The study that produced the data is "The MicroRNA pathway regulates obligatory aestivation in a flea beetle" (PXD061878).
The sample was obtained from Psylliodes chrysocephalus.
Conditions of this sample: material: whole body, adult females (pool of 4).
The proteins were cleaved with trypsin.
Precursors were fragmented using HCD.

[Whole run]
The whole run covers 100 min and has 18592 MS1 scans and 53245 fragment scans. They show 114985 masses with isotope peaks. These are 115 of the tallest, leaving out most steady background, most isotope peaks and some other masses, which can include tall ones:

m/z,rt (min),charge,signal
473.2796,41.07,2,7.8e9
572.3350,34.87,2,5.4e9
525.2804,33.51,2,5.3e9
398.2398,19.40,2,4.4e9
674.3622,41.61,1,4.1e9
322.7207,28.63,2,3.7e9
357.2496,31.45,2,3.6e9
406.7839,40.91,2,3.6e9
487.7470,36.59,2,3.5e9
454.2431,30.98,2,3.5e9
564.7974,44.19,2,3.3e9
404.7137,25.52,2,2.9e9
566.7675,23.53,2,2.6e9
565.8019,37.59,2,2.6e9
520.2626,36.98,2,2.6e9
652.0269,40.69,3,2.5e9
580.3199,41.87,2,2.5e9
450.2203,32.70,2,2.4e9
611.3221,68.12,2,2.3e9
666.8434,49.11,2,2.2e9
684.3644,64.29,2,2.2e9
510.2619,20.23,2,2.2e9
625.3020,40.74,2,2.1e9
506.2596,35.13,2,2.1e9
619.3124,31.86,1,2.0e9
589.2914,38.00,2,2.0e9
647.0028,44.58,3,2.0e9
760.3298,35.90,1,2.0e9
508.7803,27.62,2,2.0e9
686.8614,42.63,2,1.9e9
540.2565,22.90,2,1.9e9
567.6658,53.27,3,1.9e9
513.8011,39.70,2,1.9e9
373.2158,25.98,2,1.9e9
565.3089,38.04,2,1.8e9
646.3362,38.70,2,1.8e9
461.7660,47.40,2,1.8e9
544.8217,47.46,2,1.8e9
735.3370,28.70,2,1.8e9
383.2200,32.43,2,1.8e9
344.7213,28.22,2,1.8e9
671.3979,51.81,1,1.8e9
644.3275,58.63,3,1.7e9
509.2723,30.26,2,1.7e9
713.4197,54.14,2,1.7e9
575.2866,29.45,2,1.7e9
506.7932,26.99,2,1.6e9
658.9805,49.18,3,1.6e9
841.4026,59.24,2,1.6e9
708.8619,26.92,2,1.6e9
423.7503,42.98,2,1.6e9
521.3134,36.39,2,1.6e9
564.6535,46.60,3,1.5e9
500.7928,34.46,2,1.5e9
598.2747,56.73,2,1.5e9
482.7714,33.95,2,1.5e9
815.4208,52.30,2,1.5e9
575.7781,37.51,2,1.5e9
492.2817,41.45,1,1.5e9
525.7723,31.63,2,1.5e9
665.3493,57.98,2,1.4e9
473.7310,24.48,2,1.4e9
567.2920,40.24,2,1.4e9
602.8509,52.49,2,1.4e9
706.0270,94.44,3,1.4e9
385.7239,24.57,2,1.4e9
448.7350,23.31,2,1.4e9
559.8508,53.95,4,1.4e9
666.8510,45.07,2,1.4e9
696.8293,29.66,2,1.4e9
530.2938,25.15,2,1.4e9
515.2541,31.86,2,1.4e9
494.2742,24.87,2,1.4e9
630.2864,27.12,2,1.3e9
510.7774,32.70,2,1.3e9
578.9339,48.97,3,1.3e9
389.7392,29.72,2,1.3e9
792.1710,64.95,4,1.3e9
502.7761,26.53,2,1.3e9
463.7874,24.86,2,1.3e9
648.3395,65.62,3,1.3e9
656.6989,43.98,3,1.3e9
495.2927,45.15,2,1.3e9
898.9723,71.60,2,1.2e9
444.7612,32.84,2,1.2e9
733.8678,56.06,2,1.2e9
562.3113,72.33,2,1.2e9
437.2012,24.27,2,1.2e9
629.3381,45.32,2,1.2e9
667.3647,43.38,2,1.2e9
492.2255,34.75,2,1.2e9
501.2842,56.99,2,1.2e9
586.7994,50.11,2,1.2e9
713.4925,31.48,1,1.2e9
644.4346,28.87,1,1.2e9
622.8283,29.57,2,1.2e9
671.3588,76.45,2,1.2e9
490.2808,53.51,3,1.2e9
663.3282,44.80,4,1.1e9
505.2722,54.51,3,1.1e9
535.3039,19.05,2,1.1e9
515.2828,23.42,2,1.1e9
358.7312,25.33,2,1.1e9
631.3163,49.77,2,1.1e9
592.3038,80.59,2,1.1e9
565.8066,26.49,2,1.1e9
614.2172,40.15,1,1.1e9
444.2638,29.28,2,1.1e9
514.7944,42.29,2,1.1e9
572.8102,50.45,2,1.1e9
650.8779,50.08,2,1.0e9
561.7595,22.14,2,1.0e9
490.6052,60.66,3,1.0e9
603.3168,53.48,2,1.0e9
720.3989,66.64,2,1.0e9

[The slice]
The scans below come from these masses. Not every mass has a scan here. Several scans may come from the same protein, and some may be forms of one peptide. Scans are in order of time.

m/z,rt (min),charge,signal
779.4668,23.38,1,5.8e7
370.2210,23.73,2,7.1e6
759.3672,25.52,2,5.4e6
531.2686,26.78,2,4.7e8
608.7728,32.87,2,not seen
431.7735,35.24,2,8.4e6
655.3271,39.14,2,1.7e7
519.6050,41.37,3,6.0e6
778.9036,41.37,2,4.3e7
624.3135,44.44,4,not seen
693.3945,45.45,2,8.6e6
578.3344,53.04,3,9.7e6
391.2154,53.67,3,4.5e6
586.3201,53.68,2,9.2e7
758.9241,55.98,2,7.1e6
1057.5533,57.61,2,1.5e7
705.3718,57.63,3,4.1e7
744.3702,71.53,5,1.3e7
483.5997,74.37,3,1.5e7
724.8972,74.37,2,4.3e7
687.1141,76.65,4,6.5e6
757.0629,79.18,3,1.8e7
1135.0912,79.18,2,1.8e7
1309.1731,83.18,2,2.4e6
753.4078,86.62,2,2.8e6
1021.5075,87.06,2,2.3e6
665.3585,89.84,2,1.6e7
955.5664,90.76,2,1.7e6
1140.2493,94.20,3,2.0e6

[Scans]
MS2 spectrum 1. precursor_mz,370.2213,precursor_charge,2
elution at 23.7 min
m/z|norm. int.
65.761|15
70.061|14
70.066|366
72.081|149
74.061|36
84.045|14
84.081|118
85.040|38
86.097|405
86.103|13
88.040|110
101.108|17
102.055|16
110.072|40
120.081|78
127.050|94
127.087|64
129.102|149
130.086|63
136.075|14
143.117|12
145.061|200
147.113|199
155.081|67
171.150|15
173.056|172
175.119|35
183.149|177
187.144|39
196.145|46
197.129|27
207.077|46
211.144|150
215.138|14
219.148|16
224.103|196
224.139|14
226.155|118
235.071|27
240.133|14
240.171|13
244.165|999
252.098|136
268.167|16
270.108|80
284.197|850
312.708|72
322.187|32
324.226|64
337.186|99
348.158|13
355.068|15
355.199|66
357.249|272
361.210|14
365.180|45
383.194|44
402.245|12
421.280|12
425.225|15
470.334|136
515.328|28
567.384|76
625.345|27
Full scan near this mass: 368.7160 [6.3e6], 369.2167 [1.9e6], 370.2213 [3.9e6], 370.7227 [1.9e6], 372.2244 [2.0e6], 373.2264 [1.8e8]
Marked peaks: 70.07 (P immonium), 84.08 (K-NH3 immonium), 86.10 (L/I immonium), 88.04 (a1+), 101.11 (K immonium), 127.09 (int. GP-CO), 129.10 (y1-H2O+), 130.09 (y1-NH3+), 145.06 (a2+), 147.11 (y1+), 155.08 (int. GP), 173.06 (b2+), 183.15 (int. PI-CO), 211.14 (int. PI), 226.16 (y2-H2O+), 244.17 (y2+), 252.10 (b3-H2O+), 268.17 (int. GPI), 270.11 (b3+), 284.20 (y5++), 312.71 (y6++), 324.23 (int. PII), 355.20 (a4+), 357.25 (y3+), 365.18 (b4-H2O+), 383.19 (b4+), 421.28 (int. PIIP), 470.33 (y4+), 567.38 (y5+)
Proposed sequence: DGPIIPK [0.99]
Source protein: BAG domain-containing protein (PSYICH_LOCUS7888, A0A9P0GF97)

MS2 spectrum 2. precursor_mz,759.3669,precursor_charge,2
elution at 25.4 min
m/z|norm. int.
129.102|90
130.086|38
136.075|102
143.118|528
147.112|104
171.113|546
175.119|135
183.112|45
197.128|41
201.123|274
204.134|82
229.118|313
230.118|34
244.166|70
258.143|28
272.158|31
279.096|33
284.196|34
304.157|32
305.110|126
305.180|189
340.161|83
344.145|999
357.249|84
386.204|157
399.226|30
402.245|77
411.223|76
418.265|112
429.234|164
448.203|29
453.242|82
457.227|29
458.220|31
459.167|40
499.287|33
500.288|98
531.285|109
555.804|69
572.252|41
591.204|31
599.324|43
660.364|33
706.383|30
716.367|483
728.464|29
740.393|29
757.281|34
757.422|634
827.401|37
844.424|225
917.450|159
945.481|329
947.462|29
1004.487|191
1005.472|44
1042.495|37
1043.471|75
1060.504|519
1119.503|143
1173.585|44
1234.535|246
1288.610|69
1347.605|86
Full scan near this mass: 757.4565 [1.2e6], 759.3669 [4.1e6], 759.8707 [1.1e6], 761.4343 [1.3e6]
Marked peaks: 175.12 (y1+), 201.12 (a2+), 229.12 (b2+), 344.15 (b3+), 402.25 (y3+), 429.23 (a4+), 457.23 (b4+), 458.22 (int. IDTQ), 531.29 (y4+), 572.25 (b5+), 716.37 (y6+), 827.40 (y7-NH3+), 844.42 (y7+), 945.48 (y8+), 1042.50 (y9-H2O+), 1043.47 (y9-NH3+), 1060.50 (y9+), 1173.59 (y10+), 1288.61 (y11+)
Proposed sequence: LDDIDTQGQENIR as its M+1 isotope [0.99]
Source protein: BAG domain-containing protein (PSYICH_LOCUS7888, A0A9P0GF97)

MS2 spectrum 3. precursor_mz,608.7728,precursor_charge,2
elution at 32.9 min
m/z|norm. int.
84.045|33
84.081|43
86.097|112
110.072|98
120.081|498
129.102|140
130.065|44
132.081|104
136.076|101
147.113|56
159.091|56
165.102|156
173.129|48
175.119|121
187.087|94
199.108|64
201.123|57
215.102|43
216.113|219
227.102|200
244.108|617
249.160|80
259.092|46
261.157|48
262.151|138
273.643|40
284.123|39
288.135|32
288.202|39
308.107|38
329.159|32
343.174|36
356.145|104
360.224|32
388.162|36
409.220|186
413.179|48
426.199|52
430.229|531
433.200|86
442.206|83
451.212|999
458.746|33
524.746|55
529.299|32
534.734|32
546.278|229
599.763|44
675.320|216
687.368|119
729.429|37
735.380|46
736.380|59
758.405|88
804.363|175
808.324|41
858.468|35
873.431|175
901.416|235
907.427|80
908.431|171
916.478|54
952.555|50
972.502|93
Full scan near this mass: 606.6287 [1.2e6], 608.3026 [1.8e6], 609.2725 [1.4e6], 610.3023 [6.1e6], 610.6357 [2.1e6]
Marked peaks: 84.05 (a1+), 110.07 (H immonium), 120.08 (F immonium), 175.12 (y1+), 199.11 (int. PE-CO), 227.10 (int. PE), 259.09 (int. EE), 262.15 (y2+), 288.14 (a3+), 329.16 (y5-H2O++), 356.15 (int. PEE), 409.22 (y3+), 413.18 (b4+), 442.21 (y7-H2O++), 451.21 (y7++), 524.75 (y8++), 546.28 (y4+), 599.76 (precursor-H2O++), 675.32 (y5+), 804.36 (y6+), 808.32 (b7+), 901.42 (y7+)
Proposed sequence: [Gln->pyro-Glu]-QGFPEEHFSR [0.99]
Source protein: BAG domain-containing protein (PSYICH_LOCUS7888, A0A9P0GF97)
Looks chimeric with: GWVDAGTVPGEK (2+), giving 147.11 (y1+), 244.11 (b2+), 343.17 (b3+), 430.23 (y4+), 529.30 (y5+), 687.37 (y7+), 758.41 (y8+), 873.43 (y9+), 972.50 (y10+)

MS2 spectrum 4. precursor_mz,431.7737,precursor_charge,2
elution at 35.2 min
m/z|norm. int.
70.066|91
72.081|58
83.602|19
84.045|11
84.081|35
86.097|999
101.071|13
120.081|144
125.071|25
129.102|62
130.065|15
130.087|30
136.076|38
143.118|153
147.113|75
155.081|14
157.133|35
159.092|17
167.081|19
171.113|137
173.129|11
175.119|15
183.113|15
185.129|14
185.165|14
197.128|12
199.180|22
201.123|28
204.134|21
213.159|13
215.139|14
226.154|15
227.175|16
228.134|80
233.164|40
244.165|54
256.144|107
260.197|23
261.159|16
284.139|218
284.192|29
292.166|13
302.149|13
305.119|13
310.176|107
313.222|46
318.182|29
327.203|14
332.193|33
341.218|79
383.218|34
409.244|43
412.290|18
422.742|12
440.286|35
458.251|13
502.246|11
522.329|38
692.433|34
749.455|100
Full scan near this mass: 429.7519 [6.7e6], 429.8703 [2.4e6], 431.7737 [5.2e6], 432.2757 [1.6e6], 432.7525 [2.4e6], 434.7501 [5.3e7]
Marked peaks: 72.08 (V immonium), 84.08 (K-NH3 immonium), 86.10 (L/I immonium), 129.10 (y1-H2O+), 130.09 (y1-NH3+), 136.08 (Y immonium), 143.12 (a2+), 147.11 (y1+), 171.11 (b2+), 185.17 (int. LV-CO), 199.18 (int. IL-CO), 213.16 (int. LV), 227.18 (int. IL), 228.13 (b3+), 292.17 (y2-H2O+), 310.18 (y2+), 313.22 (a4+), 341.22 (b4+), 409.24 (y3+), 522.33 (y4+), 692.43 (y6+), 749.46 (y7+)
Proposed sequence: LGGILVYK [0.99]
Source protein: Translation elongation factor EFTs/EF1B dimerisation domain-containing protein (PSYICH_LOCUS3567, A0A9P0CK33)

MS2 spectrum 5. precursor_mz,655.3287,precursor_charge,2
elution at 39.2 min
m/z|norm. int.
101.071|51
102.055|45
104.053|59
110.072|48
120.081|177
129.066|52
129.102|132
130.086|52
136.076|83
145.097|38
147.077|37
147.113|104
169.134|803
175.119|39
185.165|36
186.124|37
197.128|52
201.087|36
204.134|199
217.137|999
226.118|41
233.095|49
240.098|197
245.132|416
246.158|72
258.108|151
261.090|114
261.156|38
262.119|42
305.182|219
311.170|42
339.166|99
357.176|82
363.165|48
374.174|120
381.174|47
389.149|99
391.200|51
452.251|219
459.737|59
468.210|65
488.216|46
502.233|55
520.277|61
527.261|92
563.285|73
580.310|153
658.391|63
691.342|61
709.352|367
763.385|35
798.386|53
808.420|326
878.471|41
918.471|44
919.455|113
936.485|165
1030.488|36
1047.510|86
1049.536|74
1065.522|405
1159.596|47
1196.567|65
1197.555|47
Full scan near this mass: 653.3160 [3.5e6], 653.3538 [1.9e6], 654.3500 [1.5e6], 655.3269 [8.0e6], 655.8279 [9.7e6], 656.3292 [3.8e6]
Marked peaks: 101.07 (Q immonium), 102.06 (E immonium), 104.05 (M immonium), 120.08 (F immonium), 129.10 (y1-H2O+), 130.09 (y1-NH3+), 147.11 (y1+), 186.12 (y2-H2O+), 204.13 (y2+), 217.14 (a2+), 233.10 (int. ME-CO), 240.10 (int. EQ-H2O), 245.13 (b2+), 258.11 (int. EQ), 261.09 (int. ME), 305.18 (y3+), 339.17 (int. EQV-H2O), 357.18 (int. EQV), 374.17 (b3+), 389.15 (int. MEQ), 452.25 (y4+), 459.74 (y8-H2O++), 488.22 (int. MEQV), 502.23 (b4+), 563.29 (y5-NH3+), 580.31 (y5+), 691.34 (y6-H2O+), 709.35 (y6+), 808.42 (y7+), 918.47 (y8-H2O+), 919.46 (y8-NH3+), 936.49 (y8+), 1047.51 (y9-H2O+), 1065.52 (y9+), 1196.57 (y10+)
Proposed sequence: LMEQVEQFTGK [0.99]
Source protein: BAG domain-containing protein (PSYICH_LOCUS7888, A0A9P0GF97)

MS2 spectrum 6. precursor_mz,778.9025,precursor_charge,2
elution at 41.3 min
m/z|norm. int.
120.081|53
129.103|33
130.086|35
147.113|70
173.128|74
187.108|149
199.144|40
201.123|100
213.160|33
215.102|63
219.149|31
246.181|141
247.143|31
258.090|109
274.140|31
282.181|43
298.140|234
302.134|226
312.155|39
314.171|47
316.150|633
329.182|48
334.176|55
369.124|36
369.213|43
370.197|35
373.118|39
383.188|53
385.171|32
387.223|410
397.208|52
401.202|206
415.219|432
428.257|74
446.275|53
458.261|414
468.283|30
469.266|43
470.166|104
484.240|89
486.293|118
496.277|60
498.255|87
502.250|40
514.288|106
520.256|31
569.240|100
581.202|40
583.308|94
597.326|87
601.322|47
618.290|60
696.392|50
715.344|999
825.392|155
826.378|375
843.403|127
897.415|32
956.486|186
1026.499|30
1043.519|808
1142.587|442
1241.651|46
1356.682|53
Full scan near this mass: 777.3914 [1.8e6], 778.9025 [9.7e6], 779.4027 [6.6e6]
Marked peaks: 129.10 (y1-H2O+), 130.09 (y1-NH3+), 147.11 (y1+), 173.13 (a2+), 187.11 (int. VS), 199.14 (int. VV), 201.12 (b2+), 215.10 (int. DV), 246.18 (y2+), 258.09 (int. PC[Carbamidomethyl]), 298.14 (b3-H2O+), 302.13 (int. SDV), 312.16 (int. PDV), 314.17 (int. DVV), 316.15 (b3+), 329.18 (int. SIQ), 373.12 (int. C[Carbamidomethyl]PD), 387.22 (a4+), 397.21 (b4-H2O+), 401.20 (int. SDVV), 415.22 (b4+), 458.26 (y4+), 486.29 (a5+), 496.28 (b5-H2O+), 514.29 (b5+), 569.24 (int. PC[Carbamidomethyl]PDV), 583.31 (b6-H2O+), 601.32 (b6+), 618.29 (y5+), 696.39 (b7-H2O+), 715.34 (y6+), 825.39 (y7-H2O+), 826.38 (y7-NH3+), 843.40 (y7+), 956.49 (y8+), 1026.50 (y9-NH3+), 1043.52 (y9+), 1142.59 (y10+), 1241.65 (y11+), 1356.68 (y12+)
Proposed sequence: LSDVVSIQPC[Carbamidomethyl]PDVK [0.99]
Source protein: vesicle-fusing ATPase (PSYICH_LOCUS3074, A0A9P0G9Y4)

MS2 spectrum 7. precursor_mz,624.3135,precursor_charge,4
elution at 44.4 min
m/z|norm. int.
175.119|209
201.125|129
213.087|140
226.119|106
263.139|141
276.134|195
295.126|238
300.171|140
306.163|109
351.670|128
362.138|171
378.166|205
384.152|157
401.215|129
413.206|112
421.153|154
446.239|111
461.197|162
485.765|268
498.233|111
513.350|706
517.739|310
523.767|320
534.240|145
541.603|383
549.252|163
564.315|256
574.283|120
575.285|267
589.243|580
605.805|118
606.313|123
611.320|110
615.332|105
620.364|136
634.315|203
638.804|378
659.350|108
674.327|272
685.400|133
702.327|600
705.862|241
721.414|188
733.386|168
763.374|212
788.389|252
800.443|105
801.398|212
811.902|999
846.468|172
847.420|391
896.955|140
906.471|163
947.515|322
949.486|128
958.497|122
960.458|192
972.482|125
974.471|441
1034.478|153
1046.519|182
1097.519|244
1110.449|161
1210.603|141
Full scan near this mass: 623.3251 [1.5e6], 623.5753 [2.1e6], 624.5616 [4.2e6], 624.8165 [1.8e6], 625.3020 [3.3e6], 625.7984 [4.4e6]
Marked peaks: 175.12 (y1+), 201.13 (int. TV), 213.09 (int. PD), 413.21 (int. PDTV), 421.15 (int. PYC[Carbamidomethyl]), 513.35 (y4+), 534.24 (int. PYC[Carbamidomethyl]I), 541.60 (y14+++), 589.24 (b5+), 605.81 (y10++), 685.40 (y6+), 702.33 (b6+), 705.86 (y12++), 763.37 (y13++), 801.40 (b7+), 811.90 (y14++), 847.42 (y15++), 896.96 (y16++), 960.46 (y8+), 1097.52 (y9+), 1210.60 (y10+)
Proposed sequence: PAPYC[Carbamidomethyl]IVAPDTVIHC[Carbamidomethyl]DGDPIKR [0.99]
Source protein: vesicle-fusing ATPase (PSYICH_LOCUS3074, A0A9P0G9Y4)

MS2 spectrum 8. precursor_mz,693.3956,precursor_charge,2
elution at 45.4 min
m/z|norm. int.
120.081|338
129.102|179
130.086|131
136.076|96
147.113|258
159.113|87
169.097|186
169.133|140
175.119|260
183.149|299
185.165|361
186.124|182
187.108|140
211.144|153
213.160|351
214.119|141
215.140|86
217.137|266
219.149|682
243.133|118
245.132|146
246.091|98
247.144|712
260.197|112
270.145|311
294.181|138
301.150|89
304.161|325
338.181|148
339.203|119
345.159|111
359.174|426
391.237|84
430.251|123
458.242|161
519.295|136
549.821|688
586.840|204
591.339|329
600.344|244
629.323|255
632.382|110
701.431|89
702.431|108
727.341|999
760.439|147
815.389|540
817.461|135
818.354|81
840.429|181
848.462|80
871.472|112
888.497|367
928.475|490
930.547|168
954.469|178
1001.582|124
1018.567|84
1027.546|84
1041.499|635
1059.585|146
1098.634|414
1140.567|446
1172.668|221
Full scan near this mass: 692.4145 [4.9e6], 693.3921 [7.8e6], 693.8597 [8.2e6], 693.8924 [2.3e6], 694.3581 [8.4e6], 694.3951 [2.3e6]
Marked peaks: 129.10 (y1-H2O+), 130.09 (y1-NH3+), 147.11 (y1+), 159.11 (a2+), 169.10 (b2-H2O+), 187.11 (b2+), 260.20 (y2+), 270.15 (b3-H2O+), 339.20 (int. PIQ), 391.24 (y3+), 519.30 (y4+), 549.82 (y9++), 591.34 (y10-H2O++), 600.34 (y10++), 632.38 (y5+), 760.44 (y6+), 871.47 (y7-NH3+), 888.50 (y7+), 1001.58 (y8+), 1098.63 (y9+)
Proposed sequence: VSTPIQQIQMIK [0.99]
Source protein: BAG domain-containing protein (PSYICH_LOCUS7888, A0A9P0GF97)
Looks chimeric with: VFVSNIPYEYR (2+), giving 175.12 (y1+), 247.14 (b2+), 338.18 (y2+), 727.34 (y5+), 840.43 (y6+), 954.47 (y7+), 1041.50 (y8+), 1140.57 (y9+)

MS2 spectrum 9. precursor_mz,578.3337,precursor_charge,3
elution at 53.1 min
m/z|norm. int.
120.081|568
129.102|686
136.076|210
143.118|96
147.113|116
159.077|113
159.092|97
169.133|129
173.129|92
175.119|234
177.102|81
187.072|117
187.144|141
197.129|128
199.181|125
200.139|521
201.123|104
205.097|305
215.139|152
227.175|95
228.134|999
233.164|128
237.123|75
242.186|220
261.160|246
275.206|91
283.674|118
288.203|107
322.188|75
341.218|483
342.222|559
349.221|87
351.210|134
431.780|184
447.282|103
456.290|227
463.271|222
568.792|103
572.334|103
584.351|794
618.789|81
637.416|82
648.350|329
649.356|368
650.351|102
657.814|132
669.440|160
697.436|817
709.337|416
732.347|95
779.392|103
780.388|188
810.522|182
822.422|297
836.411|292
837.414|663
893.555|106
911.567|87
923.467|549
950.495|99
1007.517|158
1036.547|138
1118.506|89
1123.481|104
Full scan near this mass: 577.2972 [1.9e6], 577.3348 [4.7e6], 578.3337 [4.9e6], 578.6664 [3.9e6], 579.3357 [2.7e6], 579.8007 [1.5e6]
Marked peaks: 129.10 (y1-H2O+), 147.11 (y1+), 275.21 (y2+), 283.67 (b5-H2O++), 349.22 (b6++), 447.28 (b8-H2O++), 456.29 (b4+), 463.27 (y4+), 572.33 (precursor-H2O+++), 584.35 (b5+), 669.44 (a6+), 697.44 (b6+), 709.34 (y6+), 810.52 (b7+), 822.42 (y7+), 893.56 (b8-H2O+), 911.57 (b8+), 923.47 (y8+), 1036.55 (y9+)
Proposed sequence: RIVSQLLTLMDGMKK [0.99]
Source protein: vesicle-fusing ATPase (PSYICH_LOCUS3074, A0A9P0G9Y4)

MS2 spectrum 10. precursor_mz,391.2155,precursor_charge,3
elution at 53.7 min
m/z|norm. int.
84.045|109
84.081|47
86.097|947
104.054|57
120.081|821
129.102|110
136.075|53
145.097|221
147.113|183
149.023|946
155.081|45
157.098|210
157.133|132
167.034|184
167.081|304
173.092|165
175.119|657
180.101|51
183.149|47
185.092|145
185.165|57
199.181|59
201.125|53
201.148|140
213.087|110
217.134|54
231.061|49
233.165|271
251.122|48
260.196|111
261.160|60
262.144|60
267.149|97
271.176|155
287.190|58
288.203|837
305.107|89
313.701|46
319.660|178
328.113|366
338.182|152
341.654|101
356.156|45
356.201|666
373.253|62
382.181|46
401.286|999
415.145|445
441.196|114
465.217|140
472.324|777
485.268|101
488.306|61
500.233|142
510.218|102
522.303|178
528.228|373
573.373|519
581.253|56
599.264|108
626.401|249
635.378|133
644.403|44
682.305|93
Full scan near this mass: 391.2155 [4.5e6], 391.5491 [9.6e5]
Marked peaks: 86.10 (L/I immonium), 145.10 (int. AT-CO), 155.08 (int. AT-H2O), 157.10 (a2+), 167.08 (b2-H2O+), 173.09 (int. AT), 175.12 (y1+), 185.09 (b2+), 201.15 (y3++), 213.09 (int. PD), 231.06 (int. DD), 271.18 (y2-NH3+), 287.19 (y5++), 288.20 (y2+), 313.70 (y6-H2O++), 328.11 (int. PDD), 401.29 (y3+), 415.15 (b4+), 441.20 (int. PDDL), 472.32 (y4+), 485.27 (y9-H2O++), 500.23 (a5+), 510.22 (b5-H2O+), 528.23 (b5+), 573.37 (y5+), 581.25 (b6-H2O+), 599.26 (b6+), 626.40 (y6-H2O+), 644.40 (y6+), 682.31 (b7-H2O+)
Proposed sequence: SPDDLATAILR [0.99]
Source protein: vesicle-fusing ATPase (PSYICH_LOCUS3074, A0A9P0G9Y4)

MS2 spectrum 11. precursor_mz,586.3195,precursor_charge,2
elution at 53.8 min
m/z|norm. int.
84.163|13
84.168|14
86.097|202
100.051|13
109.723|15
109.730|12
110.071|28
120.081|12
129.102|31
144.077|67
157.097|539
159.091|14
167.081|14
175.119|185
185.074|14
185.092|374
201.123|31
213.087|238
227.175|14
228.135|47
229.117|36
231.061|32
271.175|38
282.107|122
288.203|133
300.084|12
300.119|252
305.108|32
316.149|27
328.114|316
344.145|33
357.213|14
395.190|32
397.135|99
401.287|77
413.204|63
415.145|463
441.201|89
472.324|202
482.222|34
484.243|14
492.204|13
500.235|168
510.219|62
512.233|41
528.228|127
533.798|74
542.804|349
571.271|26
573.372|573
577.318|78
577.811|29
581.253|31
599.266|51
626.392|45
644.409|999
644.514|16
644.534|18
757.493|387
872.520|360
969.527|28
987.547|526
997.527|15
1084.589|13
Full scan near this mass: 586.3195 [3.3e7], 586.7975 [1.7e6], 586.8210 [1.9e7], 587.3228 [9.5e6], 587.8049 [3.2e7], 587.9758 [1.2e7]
The same neutral mass as scan 10, at another charge and at about the same time. The peaks in common include scan 10's b5+, b6+, y1+, y2+, y3+, y4+, y5+ and y6+.
Marked peaks: 86.10 (L/I immonium), 157.10 (a2+), 167.08 (b2-H2O+), 175.12 (y1+), 185.09 (b2+), 201.12 (int. DL-CO), 213.09 (int. PD), 227.18 (int. IL), 229.12 (int. DL), 231.06 (int. DD), 271.18 (y2-NH3+), 282.11 (b3-H2O+), 288.20 (y2+), 300.12 (b3+), 328.11 (int. PDD), 344.15 (int. DDL), 357.21 (int. LATA), 397.14 (b4-H2O+), 401.29 (y3+), 415.15 (b4+), 441.20 (int. PDDL), 472.32 (y4+), 500.24 (a5+), 510.22 (b5-H2O+), 512.23 (int. PDDLA), 528.23 (b5+), 533.80 (y10-H2O++), 542.80 (y10++), 571.27 (a6+), 573.37 (y5+), 577.32 (precursor-H2O++), 577.81 (precursor-NH3++), 581.25 (b6-H2O+), 599.27 (b6+), 626.39 (y6-H2O+), 644.41 (y6+), 757.49 (y7+), 872.52 (y8+), 969.53 (a10+), 987.55 (y9+), 997.53 (b10+)
Proposed sequence: SPDDLATAILR [0.99]
Source protein: vesicle-fusing ATPase (PSYICH_LOCUS3074, A0A9P0G9Y4)

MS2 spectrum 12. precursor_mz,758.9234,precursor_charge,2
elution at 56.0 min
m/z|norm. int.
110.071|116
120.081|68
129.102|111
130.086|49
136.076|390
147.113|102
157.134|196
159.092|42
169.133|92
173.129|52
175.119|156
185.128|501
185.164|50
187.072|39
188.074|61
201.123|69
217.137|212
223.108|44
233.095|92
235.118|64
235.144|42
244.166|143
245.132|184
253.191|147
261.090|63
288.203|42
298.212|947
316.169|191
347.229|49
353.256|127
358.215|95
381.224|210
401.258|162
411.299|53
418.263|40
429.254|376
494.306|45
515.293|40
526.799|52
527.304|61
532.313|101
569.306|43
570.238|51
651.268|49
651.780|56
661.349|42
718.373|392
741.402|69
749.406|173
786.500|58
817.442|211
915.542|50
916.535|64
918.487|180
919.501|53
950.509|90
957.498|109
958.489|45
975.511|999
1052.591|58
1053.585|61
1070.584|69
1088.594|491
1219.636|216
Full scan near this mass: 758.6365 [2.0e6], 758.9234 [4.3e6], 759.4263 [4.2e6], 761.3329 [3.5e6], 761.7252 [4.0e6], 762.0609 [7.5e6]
Marked peaks: 129.10 (y1-H2O+), 130.09 (y1-NH3+), 147.11 (y1+), 157.13 (a2+), 173.13 (int. TV-CO), 185.13 (b2+), 187.07 (int. GE), 201.12 (int. TV), 217.14 (int. LM-CO), 245.13 (int. LM), 298.21 (b3+), 316.17 (int. ALM), 347.23 (y3+), 358.22 (int. LMI), 401.26 (a4+), 418.26 (y4+), 429.25 (b4+), 532.31 (y5+), 661.35 (y6+), 718.37 (y7+), 817.44 (y8+), 918.49 (y9+), 957.50 (y10-H2O+), 958.49 (y10-NH3+), 975.51 (y10+), 1070.58 (y11-H2O+), 1088.59 (y11+), 1219.64 (y12+)
Proposed sequence: LALMIGTVGENASLK [0.99]
Source protein: Translation elongation factor EFTs/EF1B dimerisation domain-containing protein (PSYICH_LOCUS3567, A0A9P0CK33)

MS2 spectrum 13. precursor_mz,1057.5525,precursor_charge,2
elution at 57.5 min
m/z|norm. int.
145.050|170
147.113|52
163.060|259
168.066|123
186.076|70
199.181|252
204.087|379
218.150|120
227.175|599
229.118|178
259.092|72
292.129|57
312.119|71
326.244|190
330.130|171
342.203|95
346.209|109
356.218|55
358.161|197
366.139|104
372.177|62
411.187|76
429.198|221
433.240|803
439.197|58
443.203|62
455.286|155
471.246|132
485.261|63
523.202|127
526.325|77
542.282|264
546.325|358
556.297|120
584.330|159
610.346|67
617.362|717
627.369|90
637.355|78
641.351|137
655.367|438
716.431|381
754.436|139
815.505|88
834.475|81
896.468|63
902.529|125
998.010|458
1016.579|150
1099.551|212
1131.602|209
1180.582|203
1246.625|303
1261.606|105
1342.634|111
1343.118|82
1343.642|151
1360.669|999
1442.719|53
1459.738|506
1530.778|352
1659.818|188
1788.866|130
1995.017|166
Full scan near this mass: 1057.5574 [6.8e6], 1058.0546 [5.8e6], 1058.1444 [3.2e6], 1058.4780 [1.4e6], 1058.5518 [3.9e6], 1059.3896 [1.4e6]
Marked peaks: 147.11 (y1+), 199.18 (a2+), 218.15 (y2+), 227.18 (b2+), 229.12 (int. VE), 259.09 (int. EE), 312.12 (int. EEA-H2O), 326.24 (b3+), 330.13 (int. EEA), 342.20 (int. LVE), 346.21 (y3+), 358.16 (int. VEE), 429.20 (int. VEEA), 433.24 (y4+), 455.29 (b4+), 471.25 (int. LVEE), 546.33 (y5+), 584.33 (b5+), 617.36 (y6+), 627.37 (a6+), 637.36 (b6-H2O+), 655.37 (b6+), 716.43 (y7+), 754.44 (b7+), 815.51 (y8+), 902.53 (y9+), 1016.58 (y10+), 1131.60 (y11+), 1246.63 (y12+), 1343.64 (y13-NH3+), 1360.67 (y13+), 1442.72 (y14-NH3+), 1459.74 (y14+), 1530.78 (y15+), 1659.82 (y16+), 1788.87 (y17+)
Proposed sequence: LLVEEAVNDDNSVVALSQAK [0.99]
Source protein: vesicle-fusing ATPase (PSYICH_LOCUS3074, A0A9P0G9Y4)

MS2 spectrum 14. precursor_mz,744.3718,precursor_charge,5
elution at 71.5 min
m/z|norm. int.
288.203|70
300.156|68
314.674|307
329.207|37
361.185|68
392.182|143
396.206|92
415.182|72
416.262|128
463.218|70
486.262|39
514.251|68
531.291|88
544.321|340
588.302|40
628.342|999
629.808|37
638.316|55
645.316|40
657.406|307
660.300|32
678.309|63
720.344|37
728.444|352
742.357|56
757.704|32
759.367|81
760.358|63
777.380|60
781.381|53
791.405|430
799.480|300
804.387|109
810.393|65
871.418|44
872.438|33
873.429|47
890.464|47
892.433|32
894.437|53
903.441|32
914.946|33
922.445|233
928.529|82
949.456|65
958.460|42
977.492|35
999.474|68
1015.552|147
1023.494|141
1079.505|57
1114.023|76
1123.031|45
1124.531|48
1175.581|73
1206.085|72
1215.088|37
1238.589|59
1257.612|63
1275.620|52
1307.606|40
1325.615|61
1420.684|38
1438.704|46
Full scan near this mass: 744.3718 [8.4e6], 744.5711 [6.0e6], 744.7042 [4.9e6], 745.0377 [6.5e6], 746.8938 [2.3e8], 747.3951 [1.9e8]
Marked peaks: 288.20 (y2+), 300.16 (b3+), 329.21 (y5++), 415.18 (b4+), 416.26 (y3+), 514.25 (b5+), 544.32 (y4+), 588.30 (y10++), 657.41 (y5+), 728.44 (y6+), 742.36 (b7+), 757.70 (b22+++), 781.38 (b23+++), 799.48 (y7+), 810.39 (b24+++), 871.42 (b8+), 928.53 (y8+), 949.46 (b18-NH3++), 999.47 (b9+), 1015.55 (y9+), 1079.51 (b21++), 1175.58 (y10+), 1206.09 (b24-H2O++), 1215.09 (b24++)
Proposed sequence: LADDVDLEQIAAETHGHVGADLASLC[Carbamidomethyl]SEAALQQIR as its M+1 isotope [0.99]
Source protein: vesicle-fusing ATPase (PSYICH_LOCUS3074, A0A9P0G9Y4)

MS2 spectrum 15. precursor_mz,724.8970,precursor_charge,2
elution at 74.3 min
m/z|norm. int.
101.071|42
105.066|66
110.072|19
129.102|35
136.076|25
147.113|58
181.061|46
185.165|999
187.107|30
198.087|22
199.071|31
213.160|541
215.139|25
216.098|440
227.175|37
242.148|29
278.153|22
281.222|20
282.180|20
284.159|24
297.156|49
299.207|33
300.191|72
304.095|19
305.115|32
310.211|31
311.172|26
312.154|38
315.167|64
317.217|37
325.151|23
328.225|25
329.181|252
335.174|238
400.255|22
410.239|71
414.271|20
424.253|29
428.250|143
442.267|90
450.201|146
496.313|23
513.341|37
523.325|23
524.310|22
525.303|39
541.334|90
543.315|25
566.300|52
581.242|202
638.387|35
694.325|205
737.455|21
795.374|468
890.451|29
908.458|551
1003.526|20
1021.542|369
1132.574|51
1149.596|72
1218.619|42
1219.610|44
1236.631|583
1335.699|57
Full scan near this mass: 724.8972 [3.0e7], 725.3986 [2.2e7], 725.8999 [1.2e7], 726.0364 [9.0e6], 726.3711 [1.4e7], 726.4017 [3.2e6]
Marked peaks: 101.07 (Q immonium), 129.10 (y1-H2O+), 147.11 (y1+), 185.17 (a2+), 187.11 (int. VS), 198.09 (int. SQ-H2O), 213.16 (b2+), 215.14 (int. LT), 216.10 (int. SQ), 227.18 (int. LL), 242.15 (int. QL), 278.15 (y2+), 282.18 (b3-H2O+), 297.16 (int. VSQ-H2O), 300.19 (b3+), 304.10 (int. MDG), 310.21 (int. LLT-H2O), 311.17 (int. SQL-H2O), 315.17 (int. VSQ), 328.23 (int. LLT), 329.18 (int. SQL), 335.17 (y3+), 400.26 (a4+), 410.24 (b4-H2O+), 428.25 (b4+), 442.27 (int. SQLL), 450.20 (y4+), 513.34 (a5+), 523.33 (b5-H2O+), 524.31 (b5-NH3+), 541.33 (b5+), 566.30 (y10-H2O++), 581.24 (y5+), 694.33 (y6+), 737.46 (b7-H2O+), 795.37 (y7+), 890.45 (y8-H2O+), 908.46 (y8+), 1003.53 (y9-H2O+), 1021.54 (y9+), 1132.57 (y10-NH3+), 1149.60 (y10+), 1218.62 (y11-H2O+), 1219.61 (y11-NH3+), 1236.63 (y11+), 1335.70 (y12+)
Proposed sequence: IVSQLLTLMDGMK [0.99]
Source protein: vesicle-fusing ATPase (PSYICH_LOCUS3074, A0A9P0G9Y4)

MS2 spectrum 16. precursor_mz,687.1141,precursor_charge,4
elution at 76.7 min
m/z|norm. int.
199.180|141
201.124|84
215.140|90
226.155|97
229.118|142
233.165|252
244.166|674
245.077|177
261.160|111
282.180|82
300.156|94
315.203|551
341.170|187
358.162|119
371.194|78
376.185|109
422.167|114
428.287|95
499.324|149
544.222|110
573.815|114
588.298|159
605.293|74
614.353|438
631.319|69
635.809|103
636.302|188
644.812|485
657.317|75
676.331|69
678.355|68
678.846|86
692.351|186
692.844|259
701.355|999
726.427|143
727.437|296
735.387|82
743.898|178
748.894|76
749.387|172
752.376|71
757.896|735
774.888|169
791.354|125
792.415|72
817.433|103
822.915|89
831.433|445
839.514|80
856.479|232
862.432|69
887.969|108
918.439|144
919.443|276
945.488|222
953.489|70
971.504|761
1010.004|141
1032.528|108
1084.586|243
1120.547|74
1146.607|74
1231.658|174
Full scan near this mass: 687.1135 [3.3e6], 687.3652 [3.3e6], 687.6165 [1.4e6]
Marked peaks: 201.12 (int. ID-CO), 226.16 (y2-H2O+), 229.12 (int. ID), 233.17 (int. IF-CO), 244.17 (y2+), 245.08 (int. DE), 261.16 (int. IF), 282.18 (int. PAI), 300.16 (int. LDA), 315.20 (y3+), 358.16 (int. IDE), 371.19 (int. DAIA), 376.19 (int. FID), 428.29 (y4+), 499.32 (y5+), 605.29 (b5+), 614.35 (y6+), 635.81 (b12-H2O++), 636.30 (b12-NH3++), 644.81 (b12++), 676.33 (b6+), 692.35 (b13-H2O++), 692.84 (b13-NH3++), 701.36 (b13++), 727.44 (y7+), 748.89 (b14-H2O++), 749.39 (b14-NH3++), 757.90 (b14++), 791.35 (b7+), 822.92 (b15-NH3++), 831.43 (b15++), 856.48 (y8+), 887.97 (b16++), 945.49 (b17++), 953.49 (y9-H2O+), 971.50 (y9+), 1010.00 (b18++), 1084.59 (y10+), 1231.66 (y11+)
Proposed sequence: KAFEEADKNSPAIIFIDELDAIAPK [0.99]
Source protein: vesicle-fusing ATPase (PSYICH_LOCUS3074, A0A9P0G9Y4)

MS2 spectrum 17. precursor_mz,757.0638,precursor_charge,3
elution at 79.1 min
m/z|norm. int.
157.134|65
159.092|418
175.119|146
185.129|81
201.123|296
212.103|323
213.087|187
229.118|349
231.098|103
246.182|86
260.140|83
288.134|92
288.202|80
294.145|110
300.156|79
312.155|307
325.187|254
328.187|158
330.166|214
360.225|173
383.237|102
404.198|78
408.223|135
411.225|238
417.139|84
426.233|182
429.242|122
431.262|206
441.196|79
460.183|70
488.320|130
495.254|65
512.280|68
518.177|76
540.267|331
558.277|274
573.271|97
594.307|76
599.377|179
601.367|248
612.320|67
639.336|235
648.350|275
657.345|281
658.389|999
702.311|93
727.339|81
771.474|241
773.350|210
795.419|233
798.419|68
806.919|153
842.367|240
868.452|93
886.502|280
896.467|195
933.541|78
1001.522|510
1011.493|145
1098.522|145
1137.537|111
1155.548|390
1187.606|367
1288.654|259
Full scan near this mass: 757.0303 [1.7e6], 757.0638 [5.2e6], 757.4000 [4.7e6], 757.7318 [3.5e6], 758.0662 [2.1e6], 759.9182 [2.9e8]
Marked peaks: 157.13 (int. LA-CO), 159.09 (W immonium), 185.13 (int. LA), 201.12 (int. TV), 212.10 (int. PN), 213.09 (b2-H2O+), 229.12 (int. VE), 231.10 (b2+), 246.18 (y2+), 260.14 (int. TW-CO), 288.13 (int. TW), 312.16 (b3-H2O+), 325.19 (int. PNI), 328.19 (int. VVE), 330.17 (b3+), 360.23 (y3+), 411.23 (b4-H2O+), 417.14 (int. WDD), 426.23 (int. PNIT), 431.26 (y4+), 540.27 (b5-H2O+), 558.28 (b5+), 594.31 (y11++), 601.37 (y6+), 639.34 (b6-H2O+), 657.35 (b6+), 658.39 (y7+), 727.34 (int. PNITWD), 771.47 (y8+), 806.92 (y15++), 886.50 (y9+), 1001.52 (y10+), 1187.61 (y11+), 1288.65 (y12+)
Proposed sequence: ETVVEVPNITWDDIGGLANVK [0.99]
Source protein: vesicle-fusing ATPase (PSYICH_LOCUS3074, A0A9P0G9Y4)

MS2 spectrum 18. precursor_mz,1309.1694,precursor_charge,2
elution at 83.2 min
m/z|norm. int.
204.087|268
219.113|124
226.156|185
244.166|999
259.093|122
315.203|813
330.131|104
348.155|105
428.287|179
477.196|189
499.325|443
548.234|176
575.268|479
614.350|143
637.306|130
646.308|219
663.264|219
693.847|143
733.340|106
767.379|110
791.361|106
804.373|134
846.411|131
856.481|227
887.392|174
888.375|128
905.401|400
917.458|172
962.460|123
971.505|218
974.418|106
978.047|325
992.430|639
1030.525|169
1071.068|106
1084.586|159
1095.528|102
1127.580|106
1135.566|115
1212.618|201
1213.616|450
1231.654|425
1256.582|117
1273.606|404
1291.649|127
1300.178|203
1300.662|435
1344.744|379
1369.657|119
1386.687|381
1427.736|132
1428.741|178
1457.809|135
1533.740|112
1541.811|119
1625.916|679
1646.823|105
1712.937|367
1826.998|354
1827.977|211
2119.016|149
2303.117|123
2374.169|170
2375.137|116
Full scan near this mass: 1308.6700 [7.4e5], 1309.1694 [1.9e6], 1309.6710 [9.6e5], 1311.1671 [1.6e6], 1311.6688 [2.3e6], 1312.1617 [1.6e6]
Compared with scan 16, the neutral mass is about 128.10 Da lighter. The peaks in common include scan 16's y3+, y4+, y5+, y6+, y8+, y9+, y10+ and y11+. Shifted by that mass, divided by the ion's charge: scan 16's b5+ to 477.20 (b4+ here), b6+ to 548.23 (b5+ here), b7+ to 663.26 (b6+ here), b13++ to 637.31 (b12++ here), b14++ to 693.85 (b13++ here).
Marked peaks: 219.11 (b2+), 226.16 (y2-H2O+), 244.17 (y2+), 259.09 (int. EE), 315.20 (y3+), 330.13 (int. EEA), 348.16 (b3+), 428.29 (y4+), 477.20 (b4+), 499.33 (y5+), 548.23 (b5+), 614.35 (y6+), 637.31 (b12++), 663.26 (b6+), 693.85 (b13++), 767.38 (b14++), 791.36 (b7+), 856.48 (y8+), 887.39 (b8-H2O+), 888.38 (b8-NH3+), 905.40 (b8+), 971.51 (y9+), 974.42 (b9-H2O+), 978.05 (y18++), 992.43 (b9+), 1071.07 (y20++), 1084.59 (y10+), 1095.53 (b20++), 1231.65 (y11+), 1256.58 (b12-NH3+), 1273.61 (b12+), 1300.18 (precursor-H2O++), 1300.66 (precursor-NH3++), 1344.74 (y12+), 1369.66 (b13-NH3+), 1386.69 (b13+), 1457.81 (y13+), 1533.74 (b14+), 1625.92 (y15+), 1646.82 (b15+), 1712.94 (y16+), 1827.00 (y17+), 2119.02 (b19+), 2303.12 (b21+), 2374.17 (b22+)
Proposed sequence: AFEEADKNSPAIIFIDELDAIAPK [0.99]
Source protein: vesicle-fusing ATPase (PSYICH_LOCUS3074, A0A9P0G9Y4)

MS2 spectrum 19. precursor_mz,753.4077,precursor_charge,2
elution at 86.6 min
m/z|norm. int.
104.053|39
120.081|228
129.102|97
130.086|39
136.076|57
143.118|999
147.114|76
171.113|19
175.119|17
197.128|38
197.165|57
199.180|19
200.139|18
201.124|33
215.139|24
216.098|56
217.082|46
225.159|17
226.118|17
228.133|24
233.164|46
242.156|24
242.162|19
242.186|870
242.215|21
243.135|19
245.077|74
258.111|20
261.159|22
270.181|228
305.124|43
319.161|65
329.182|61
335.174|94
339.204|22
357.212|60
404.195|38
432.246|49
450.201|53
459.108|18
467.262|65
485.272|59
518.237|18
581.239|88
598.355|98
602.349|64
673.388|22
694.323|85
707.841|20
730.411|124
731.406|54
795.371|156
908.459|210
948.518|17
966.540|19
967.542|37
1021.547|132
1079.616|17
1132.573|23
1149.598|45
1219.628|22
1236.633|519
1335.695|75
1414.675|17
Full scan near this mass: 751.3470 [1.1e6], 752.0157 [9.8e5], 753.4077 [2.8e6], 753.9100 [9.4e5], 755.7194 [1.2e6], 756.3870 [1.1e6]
Relative to scan 15, the neutral mass is about 57.02 Da heavier. The peaks in common include scan 15's y5+, y6+, y7+, y8+, y9+, y10+, y11+ and y12+. Shifted by that mass: scan 15's b2+ to 270.18, b3+ to 357.21, b4+ to 485.27, b5+ to 598.36.
Marked peaks: 104.05 (M immonium), 129.10 (y1-H2O+), 130.09 (y1-NH3+), 143.12 (a1+), 147.11 (y1+), 171.11 (b1+), 197.13 (int. LT-H2O), 215.14 (int. LT), 216.10 (int. SQ), 242.19 (a2+), 270.18 (b2+), 329.18 (int. SQL), 335.17 (y3+), 339.20 (b3-H2O+), 357.21 (b3+), 450.20 (y4+), 467.26 (b4-H2O+), 485.27 (b4+), 581.24 (y5+), 598.36 (b5+), 694.32 (y6+), 795.37 (y7+), 908.46 (y8+), 1021.55 (y9+), 1132.57 (y10-NH3+), 1149.60 (y10+), 1236.63 (y11+), 1335.70 (y12+)
Proposed sequence: [Carbamidomethyl]-IVSQLLTLMDGMK [0.85]
Source protein: vesicle-fusing ATPase (PSYICH_LOCUS3074, A0A9P0G9Y4)

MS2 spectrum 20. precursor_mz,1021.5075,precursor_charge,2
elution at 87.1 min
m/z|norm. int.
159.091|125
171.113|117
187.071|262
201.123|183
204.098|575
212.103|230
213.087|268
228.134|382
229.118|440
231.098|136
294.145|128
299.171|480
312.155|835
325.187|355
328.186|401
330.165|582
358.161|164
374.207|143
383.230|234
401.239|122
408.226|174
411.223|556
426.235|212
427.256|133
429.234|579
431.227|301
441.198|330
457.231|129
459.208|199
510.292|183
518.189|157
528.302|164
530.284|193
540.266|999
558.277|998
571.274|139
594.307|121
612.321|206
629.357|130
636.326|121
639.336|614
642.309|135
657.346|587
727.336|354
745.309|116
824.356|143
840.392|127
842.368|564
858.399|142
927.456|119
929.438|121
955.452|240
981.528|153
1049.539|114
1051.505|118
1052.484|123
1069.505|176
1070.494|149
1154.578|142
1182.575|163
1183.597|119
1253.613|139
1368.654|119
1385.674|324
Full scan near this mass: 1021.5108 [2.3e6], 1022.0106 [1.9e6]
Compared with scan 17, this peptide measures about 227.17 Da lighter. The peaks in common include scan 17's b2+, b3+, b5+ and b6+. Moved by the same mass: scan 17's y4+ to 204.10 (y2+ here), y6+ to 374.21 (y4+ here), y7+ to 431.23 (y5+ here).
Marked peaks: 159.09 (W immonium), 171.11 (int. IG), 187.07 (y2-NH3+), 201.12 (int. TV), 204.10 (y2+), 212.10 (int. PN), 213.09 (b2-H2O+), 228.13 (int. NI), 229.12 (int. VE), 231.10 (b2+), 299.17 (y3-H2O+), 312.16 (b3-H2O+), 325.19 (int. PNI), 328.19 (int. VVE), 330.17 (b3+), 374.21 (y4+), 401.24 (a4+), 411.22 (b4-H2O+), 426.24 (int. PNIT), 427.26 (int. VVEV), 429.23 (b4+), 431.23 (y5+), 518.19 (int. TWDD), 530.28 (a5+), 540.27 (b5-H2O+), 558.28 (b5+), 639.34 (b6-H2O+), 642.31 (y7-NH3+), 657.35 (b6+), 981.53 (b9+), 1368.65 (y13-NH3+), 1385.67 (y13+)
Proposed sequence: ETVVEVPNITWDDIGGLAN [0.99]
Source protein: vesicle-fusing ATPase (PSYICH_LOCUS3074, A0A9P0G9Y4)

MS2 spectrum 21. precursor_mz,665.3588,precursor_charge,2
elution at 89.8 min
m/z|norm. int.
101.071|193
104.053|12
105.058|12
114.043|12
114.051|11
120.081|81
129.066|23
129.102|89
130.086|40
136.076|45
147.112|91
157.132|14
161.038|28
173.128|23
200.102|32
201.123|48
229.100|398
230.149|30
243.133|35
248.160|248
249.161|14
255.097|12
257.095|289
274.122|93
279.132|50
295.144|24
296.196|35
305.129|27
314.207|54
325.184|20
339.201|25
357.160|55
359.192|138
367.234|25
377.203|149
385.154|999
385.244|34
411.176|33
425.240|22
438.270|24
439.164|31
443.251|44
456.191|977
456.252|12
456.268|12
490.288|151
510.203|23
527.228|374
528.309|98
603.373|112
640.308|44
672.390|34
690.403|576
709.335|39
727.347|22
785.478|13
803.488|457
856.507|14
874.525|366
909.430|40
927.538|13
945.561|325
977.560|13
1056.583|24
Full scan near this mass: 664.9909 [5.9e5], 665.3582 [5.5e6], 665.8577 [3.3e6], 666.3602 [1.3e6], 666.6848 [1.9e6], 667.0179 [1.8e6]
Marked peaks: 129.10 (y1-H2O+), 130.09 (y1-NH3+), 147.11 (y1+), 173.13 (int. IS-CO), 201.12 (int. IS), 230.15 (y2-H2O+), 243.13 (int. LE), 248.16 (y2+), 274.12 (b2+), 296.20 (int. ISL-H2O), 314.21 (int. ISL), 357.16 (a3+), 359.19 (y3-H2O+), 377.20 (y3+), 385.15 (b3+), 385.24 (int. AISL), 439.16 (b4-NH3+), 443.25 (int. SLLE), 456.19 (b4+), 490.29 (y4+), 510.20 (b5-NH3+), 527.23 (b5+), 603.37 (y5+), 640.31 (b6+), 672.39 (y6-H2O+), 690.40 (y6+), 709.34 (b7-H2O+), 727.35 (b7+), 785.48 (y7-H2O+), 803.49 (y7+), 856.51 (y8-H2O+), 874.53 (y8+), 945.56 (y9+)
Proposed sequence: C[Carbamidomethyl]IQ[Ammonia-loss]AAISLLETK [0.75]
Source protein: BAG domain-containing protein (PSYICH_LOCUS7888, A0A9P0GF97), if the peptide is right

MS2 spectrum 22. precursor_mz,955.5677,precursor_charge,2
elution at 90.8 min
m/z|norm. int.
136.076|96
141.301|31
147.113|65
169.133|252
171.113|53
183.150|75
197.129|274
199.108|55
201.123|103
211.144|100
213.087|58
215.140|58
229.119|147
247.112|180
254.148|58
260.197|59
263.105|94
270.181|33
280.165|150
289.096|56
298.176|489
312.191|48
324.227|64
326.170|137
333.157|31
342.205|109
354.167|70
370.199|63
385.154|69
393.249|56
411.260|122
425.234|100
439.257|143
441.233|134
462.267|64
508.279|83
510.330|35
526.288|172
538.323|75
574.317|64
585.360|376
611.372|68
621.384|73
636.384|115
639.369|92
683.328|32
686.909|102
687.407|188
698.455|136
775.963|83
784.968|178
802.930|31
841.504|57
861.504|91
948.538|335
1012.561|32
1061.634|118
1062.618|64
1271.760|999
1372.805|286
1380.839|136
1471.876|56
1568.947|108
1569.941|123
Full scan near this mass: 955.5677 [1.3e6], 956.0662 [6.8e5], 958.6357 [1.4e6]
Marked peaks: 136.08 (Y immonium), 147.11 (y1+), 169.13 (int. PV-CO), 171.11 (int. TP-CO), 183.15 (int. LP-CO), 197.13 (int. PV), 199.11 (int. TP), 201.12 (a2+), 211.14 (int. LP), 213.09 (int. PD), 229.12 (b2+), 260.20 (y2+), 280.17 (int. PVT-H2O), 298.18 (int. PVT), 312.19 (int. TPL), 324.23 (int. PLI), 326.17 (int. DLP), 342.21 (b3+), 411.26 (a4+), 439.26 (b4+), 510.33 (a5+), 538.32 (b5+), 585.36 (y5+), 611.37 (a6+), 636.38 (y11++), 639.37 (b6+), 686.91 (y12++), 687.41 (int. PLISYL), 698.46 (y6+), 775.96 (y14-H2O++), 784.97 (y14++), 841.50 (y15++), 861.50 (y7+), 948.54 (y8+), 1061.63 (y9+), 1271.76 (y11+), 1372.81 (y12+), 1471.88 (y13+), 1568.95 (y14+), 1569.94 (y14+ 13C)
Proposed sequence: LDLPVTPLISYLPDIIK [0.99]
Source protein: Conserved oligomeric Golgi complex subunit 1 (PSYICH_LOCUS10187, A0A9P0CWT0)

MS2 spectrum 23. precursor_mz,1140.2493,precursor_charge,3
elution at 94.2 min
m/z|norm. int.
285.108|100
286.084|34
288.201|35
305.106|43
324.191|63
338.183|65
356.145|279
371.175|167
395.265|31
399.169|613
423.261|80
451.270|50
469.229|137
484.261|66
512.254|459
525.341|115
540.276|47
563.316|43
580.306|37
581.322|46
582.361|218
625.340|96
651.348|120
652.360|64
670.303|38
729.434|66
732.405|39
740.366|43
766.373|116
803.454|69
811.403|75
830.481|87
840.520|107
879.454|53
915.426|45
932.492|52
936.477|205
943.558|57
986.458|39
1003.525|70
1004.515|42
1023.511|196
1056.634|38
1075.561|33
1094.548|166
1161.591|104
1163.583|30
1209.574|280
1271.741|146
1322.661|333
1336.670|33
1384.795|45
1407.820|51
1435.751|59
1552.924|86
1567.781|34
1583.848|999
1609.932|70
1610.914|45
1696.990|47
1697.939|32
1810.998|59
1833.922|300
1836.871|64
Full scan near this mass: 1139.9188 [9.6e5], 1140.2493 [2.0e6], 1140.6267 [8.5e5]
Marked peaks: none
Proposed sequence: no peptide assigned

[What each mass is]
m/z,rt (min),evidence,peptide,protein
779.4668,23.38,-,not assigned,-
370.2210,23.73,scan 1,DGPIIPK,BAG domain-containing protein (A0A9P0GF97)
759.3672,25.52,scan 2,LDDIDTQGQENIR as its M+1 isotope,BAG domain-containing protein (A0A9P0GF97)
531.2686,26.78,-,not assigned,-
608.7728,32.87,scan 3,[Gln->pyro-Glu]-QGFPEEHFSR,BAG domain-containing protein (A0A9P0GF97)
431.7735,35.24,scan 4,LGGILVYK,Translation elongation factor EFTs/EF1B dimerisation domain-containing protein (A0A9P0CK33)
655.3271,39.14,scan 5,LMEQVEQFTGK,BAG domain-containing protein (A0A9P0GF97)
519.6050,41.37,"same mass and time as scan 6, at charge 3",LSDVVSIQPC[Carbamidomethyl]PDVK,vesicle-fusing ATPase (A0A9P0G9Y4)
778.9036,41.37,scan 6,LSDVVSIQPC[Carbamidomethyl]PDVK,vesicle-fusing ATPase (A0A9P0G9Y4)
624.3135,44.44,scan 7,PAPYC[Carbamidomethyl]IVAPDTVIHC[Carbamidomethyl]DGDPIKR,vesicle-fusing ATPase (A0A9P0G9Y4)
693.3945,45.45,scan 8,VSTPIQQIQMIK,BAG domain-containing protein (A0A9P0GF97)
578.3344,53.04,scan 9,RIVSQLLTLMDGMKK,vesicle-fusing ATPase (A0A9P0G9Y4)
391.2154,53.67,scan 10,SPDDLATAILR,vesicle-fusing ATPase (A0A9P0G9Y4)
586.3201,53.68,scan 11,SPDDLATAILR,vesicle-fusing ATPase (A0A9P0G9Y4)
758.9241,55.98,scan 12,LALMIGTVGENASLK,Translation elongation factor EFTs/EF1B dimerisation domain-containing protein (A0A9P0CK33)
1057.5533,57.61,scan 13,LLVEEAVNDDNSVVALSQAK,vesicle-fusing ATPase (A0A9P0G9Y4)
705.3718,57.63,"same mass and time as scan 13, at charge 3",LLVEEAVNDDNSVVALSQAK,vesicle-fusing ATPase (A0A9P0G9Y4)
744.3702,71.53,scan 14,LADDVDLEQIAAETHGHVGADLASLC[Carbamidomethyl]SEAALQQIR as its M+1 isotope,vesicle-fusing ATPase (A0A9P0G9Y4)
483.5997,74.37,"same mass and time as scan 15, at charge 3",IVSQLLTLMDGMK,vesicle-fusing ATPase (A0A9P0G9Y4)
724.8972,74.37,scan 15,IVSQLLTLMDGMK,vesicle-fusing ATPase (A0A9P0G9Y4)
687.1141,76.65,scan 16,KAFEEADKNSPAIIFIDELDAIAPK,vesicle-fusing ATPase (A0A9P0G9Y4)
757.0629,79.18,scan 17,ETVVEVPNITWDDIGGLANVK,vesicle-fusing ATPase (A0A9P0G9Y4)
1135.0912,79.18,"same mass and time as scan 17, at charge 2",ETVVEVPNITWDDIGGLANVK,vesicle-fusing ATPase (A0A9P0G9Y4)
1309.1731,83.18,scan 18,AFEEADKNSPAIIFIDELDAIAPK,vesicle-fusing ATPase (A0A9P0G9Y4)
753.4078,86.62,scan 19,[Carbamidomethyl]-IVSQLLTLMDGMK,vesicle-fusing ATPase (A0A9P0G9Y4)
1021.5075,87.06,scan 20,ETVVEVPNITWDDIGGLAN,vesicle-fusing ATPase (A0A9P0G9Y4)
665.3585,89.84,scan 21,C[Carbamidomethyl]IQ[Ammonia-loss]AAISLLETK (uncertain),"BAG domain-containing protein (A0A9P0GF97), if the peptide is right"
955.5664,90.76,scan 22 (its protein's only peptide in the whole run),LDLPVTPLISYLPDIIK,Conserved oligomeric Golgi complex subunit 1 (A0A9P0CWT0) (rests on one peptide)
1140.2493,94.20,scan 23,not assigned,-

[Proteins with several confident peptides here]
- Scans 1, 2, 3, 5 and 8: 5 peptides of BAG domain-containing protein (PSYICH_LOCUS7888, A0A9P0GF97). These scans cover residues 251-257, 289-298, 343-354, 360-370 and 390-402 of its 522 residues. Scan 21 may belong here too.
- Scans 4 and 12: 2 peptides of Translation elongation factor EFTs/EF1B dimerisation domain-containing protein (PSYICH_LOCUS3567, A0A9P0CK33). These scans cover residues 180-194 and 226-233 of its 328 residues.
- Scans 6, 7, 9, 10, 11, 13, 14, 15, 16, 17, 18, 19 and 20: 11 peptides of vesicle-fusing ATPase (PSYICH_LOCUS3074, A0A9P0G9Y4). These scans cover residues 6-16, 24-43, 94-107, 168-189, 286-310, 321-335, 388-422 and 464-484 of its 803 residues.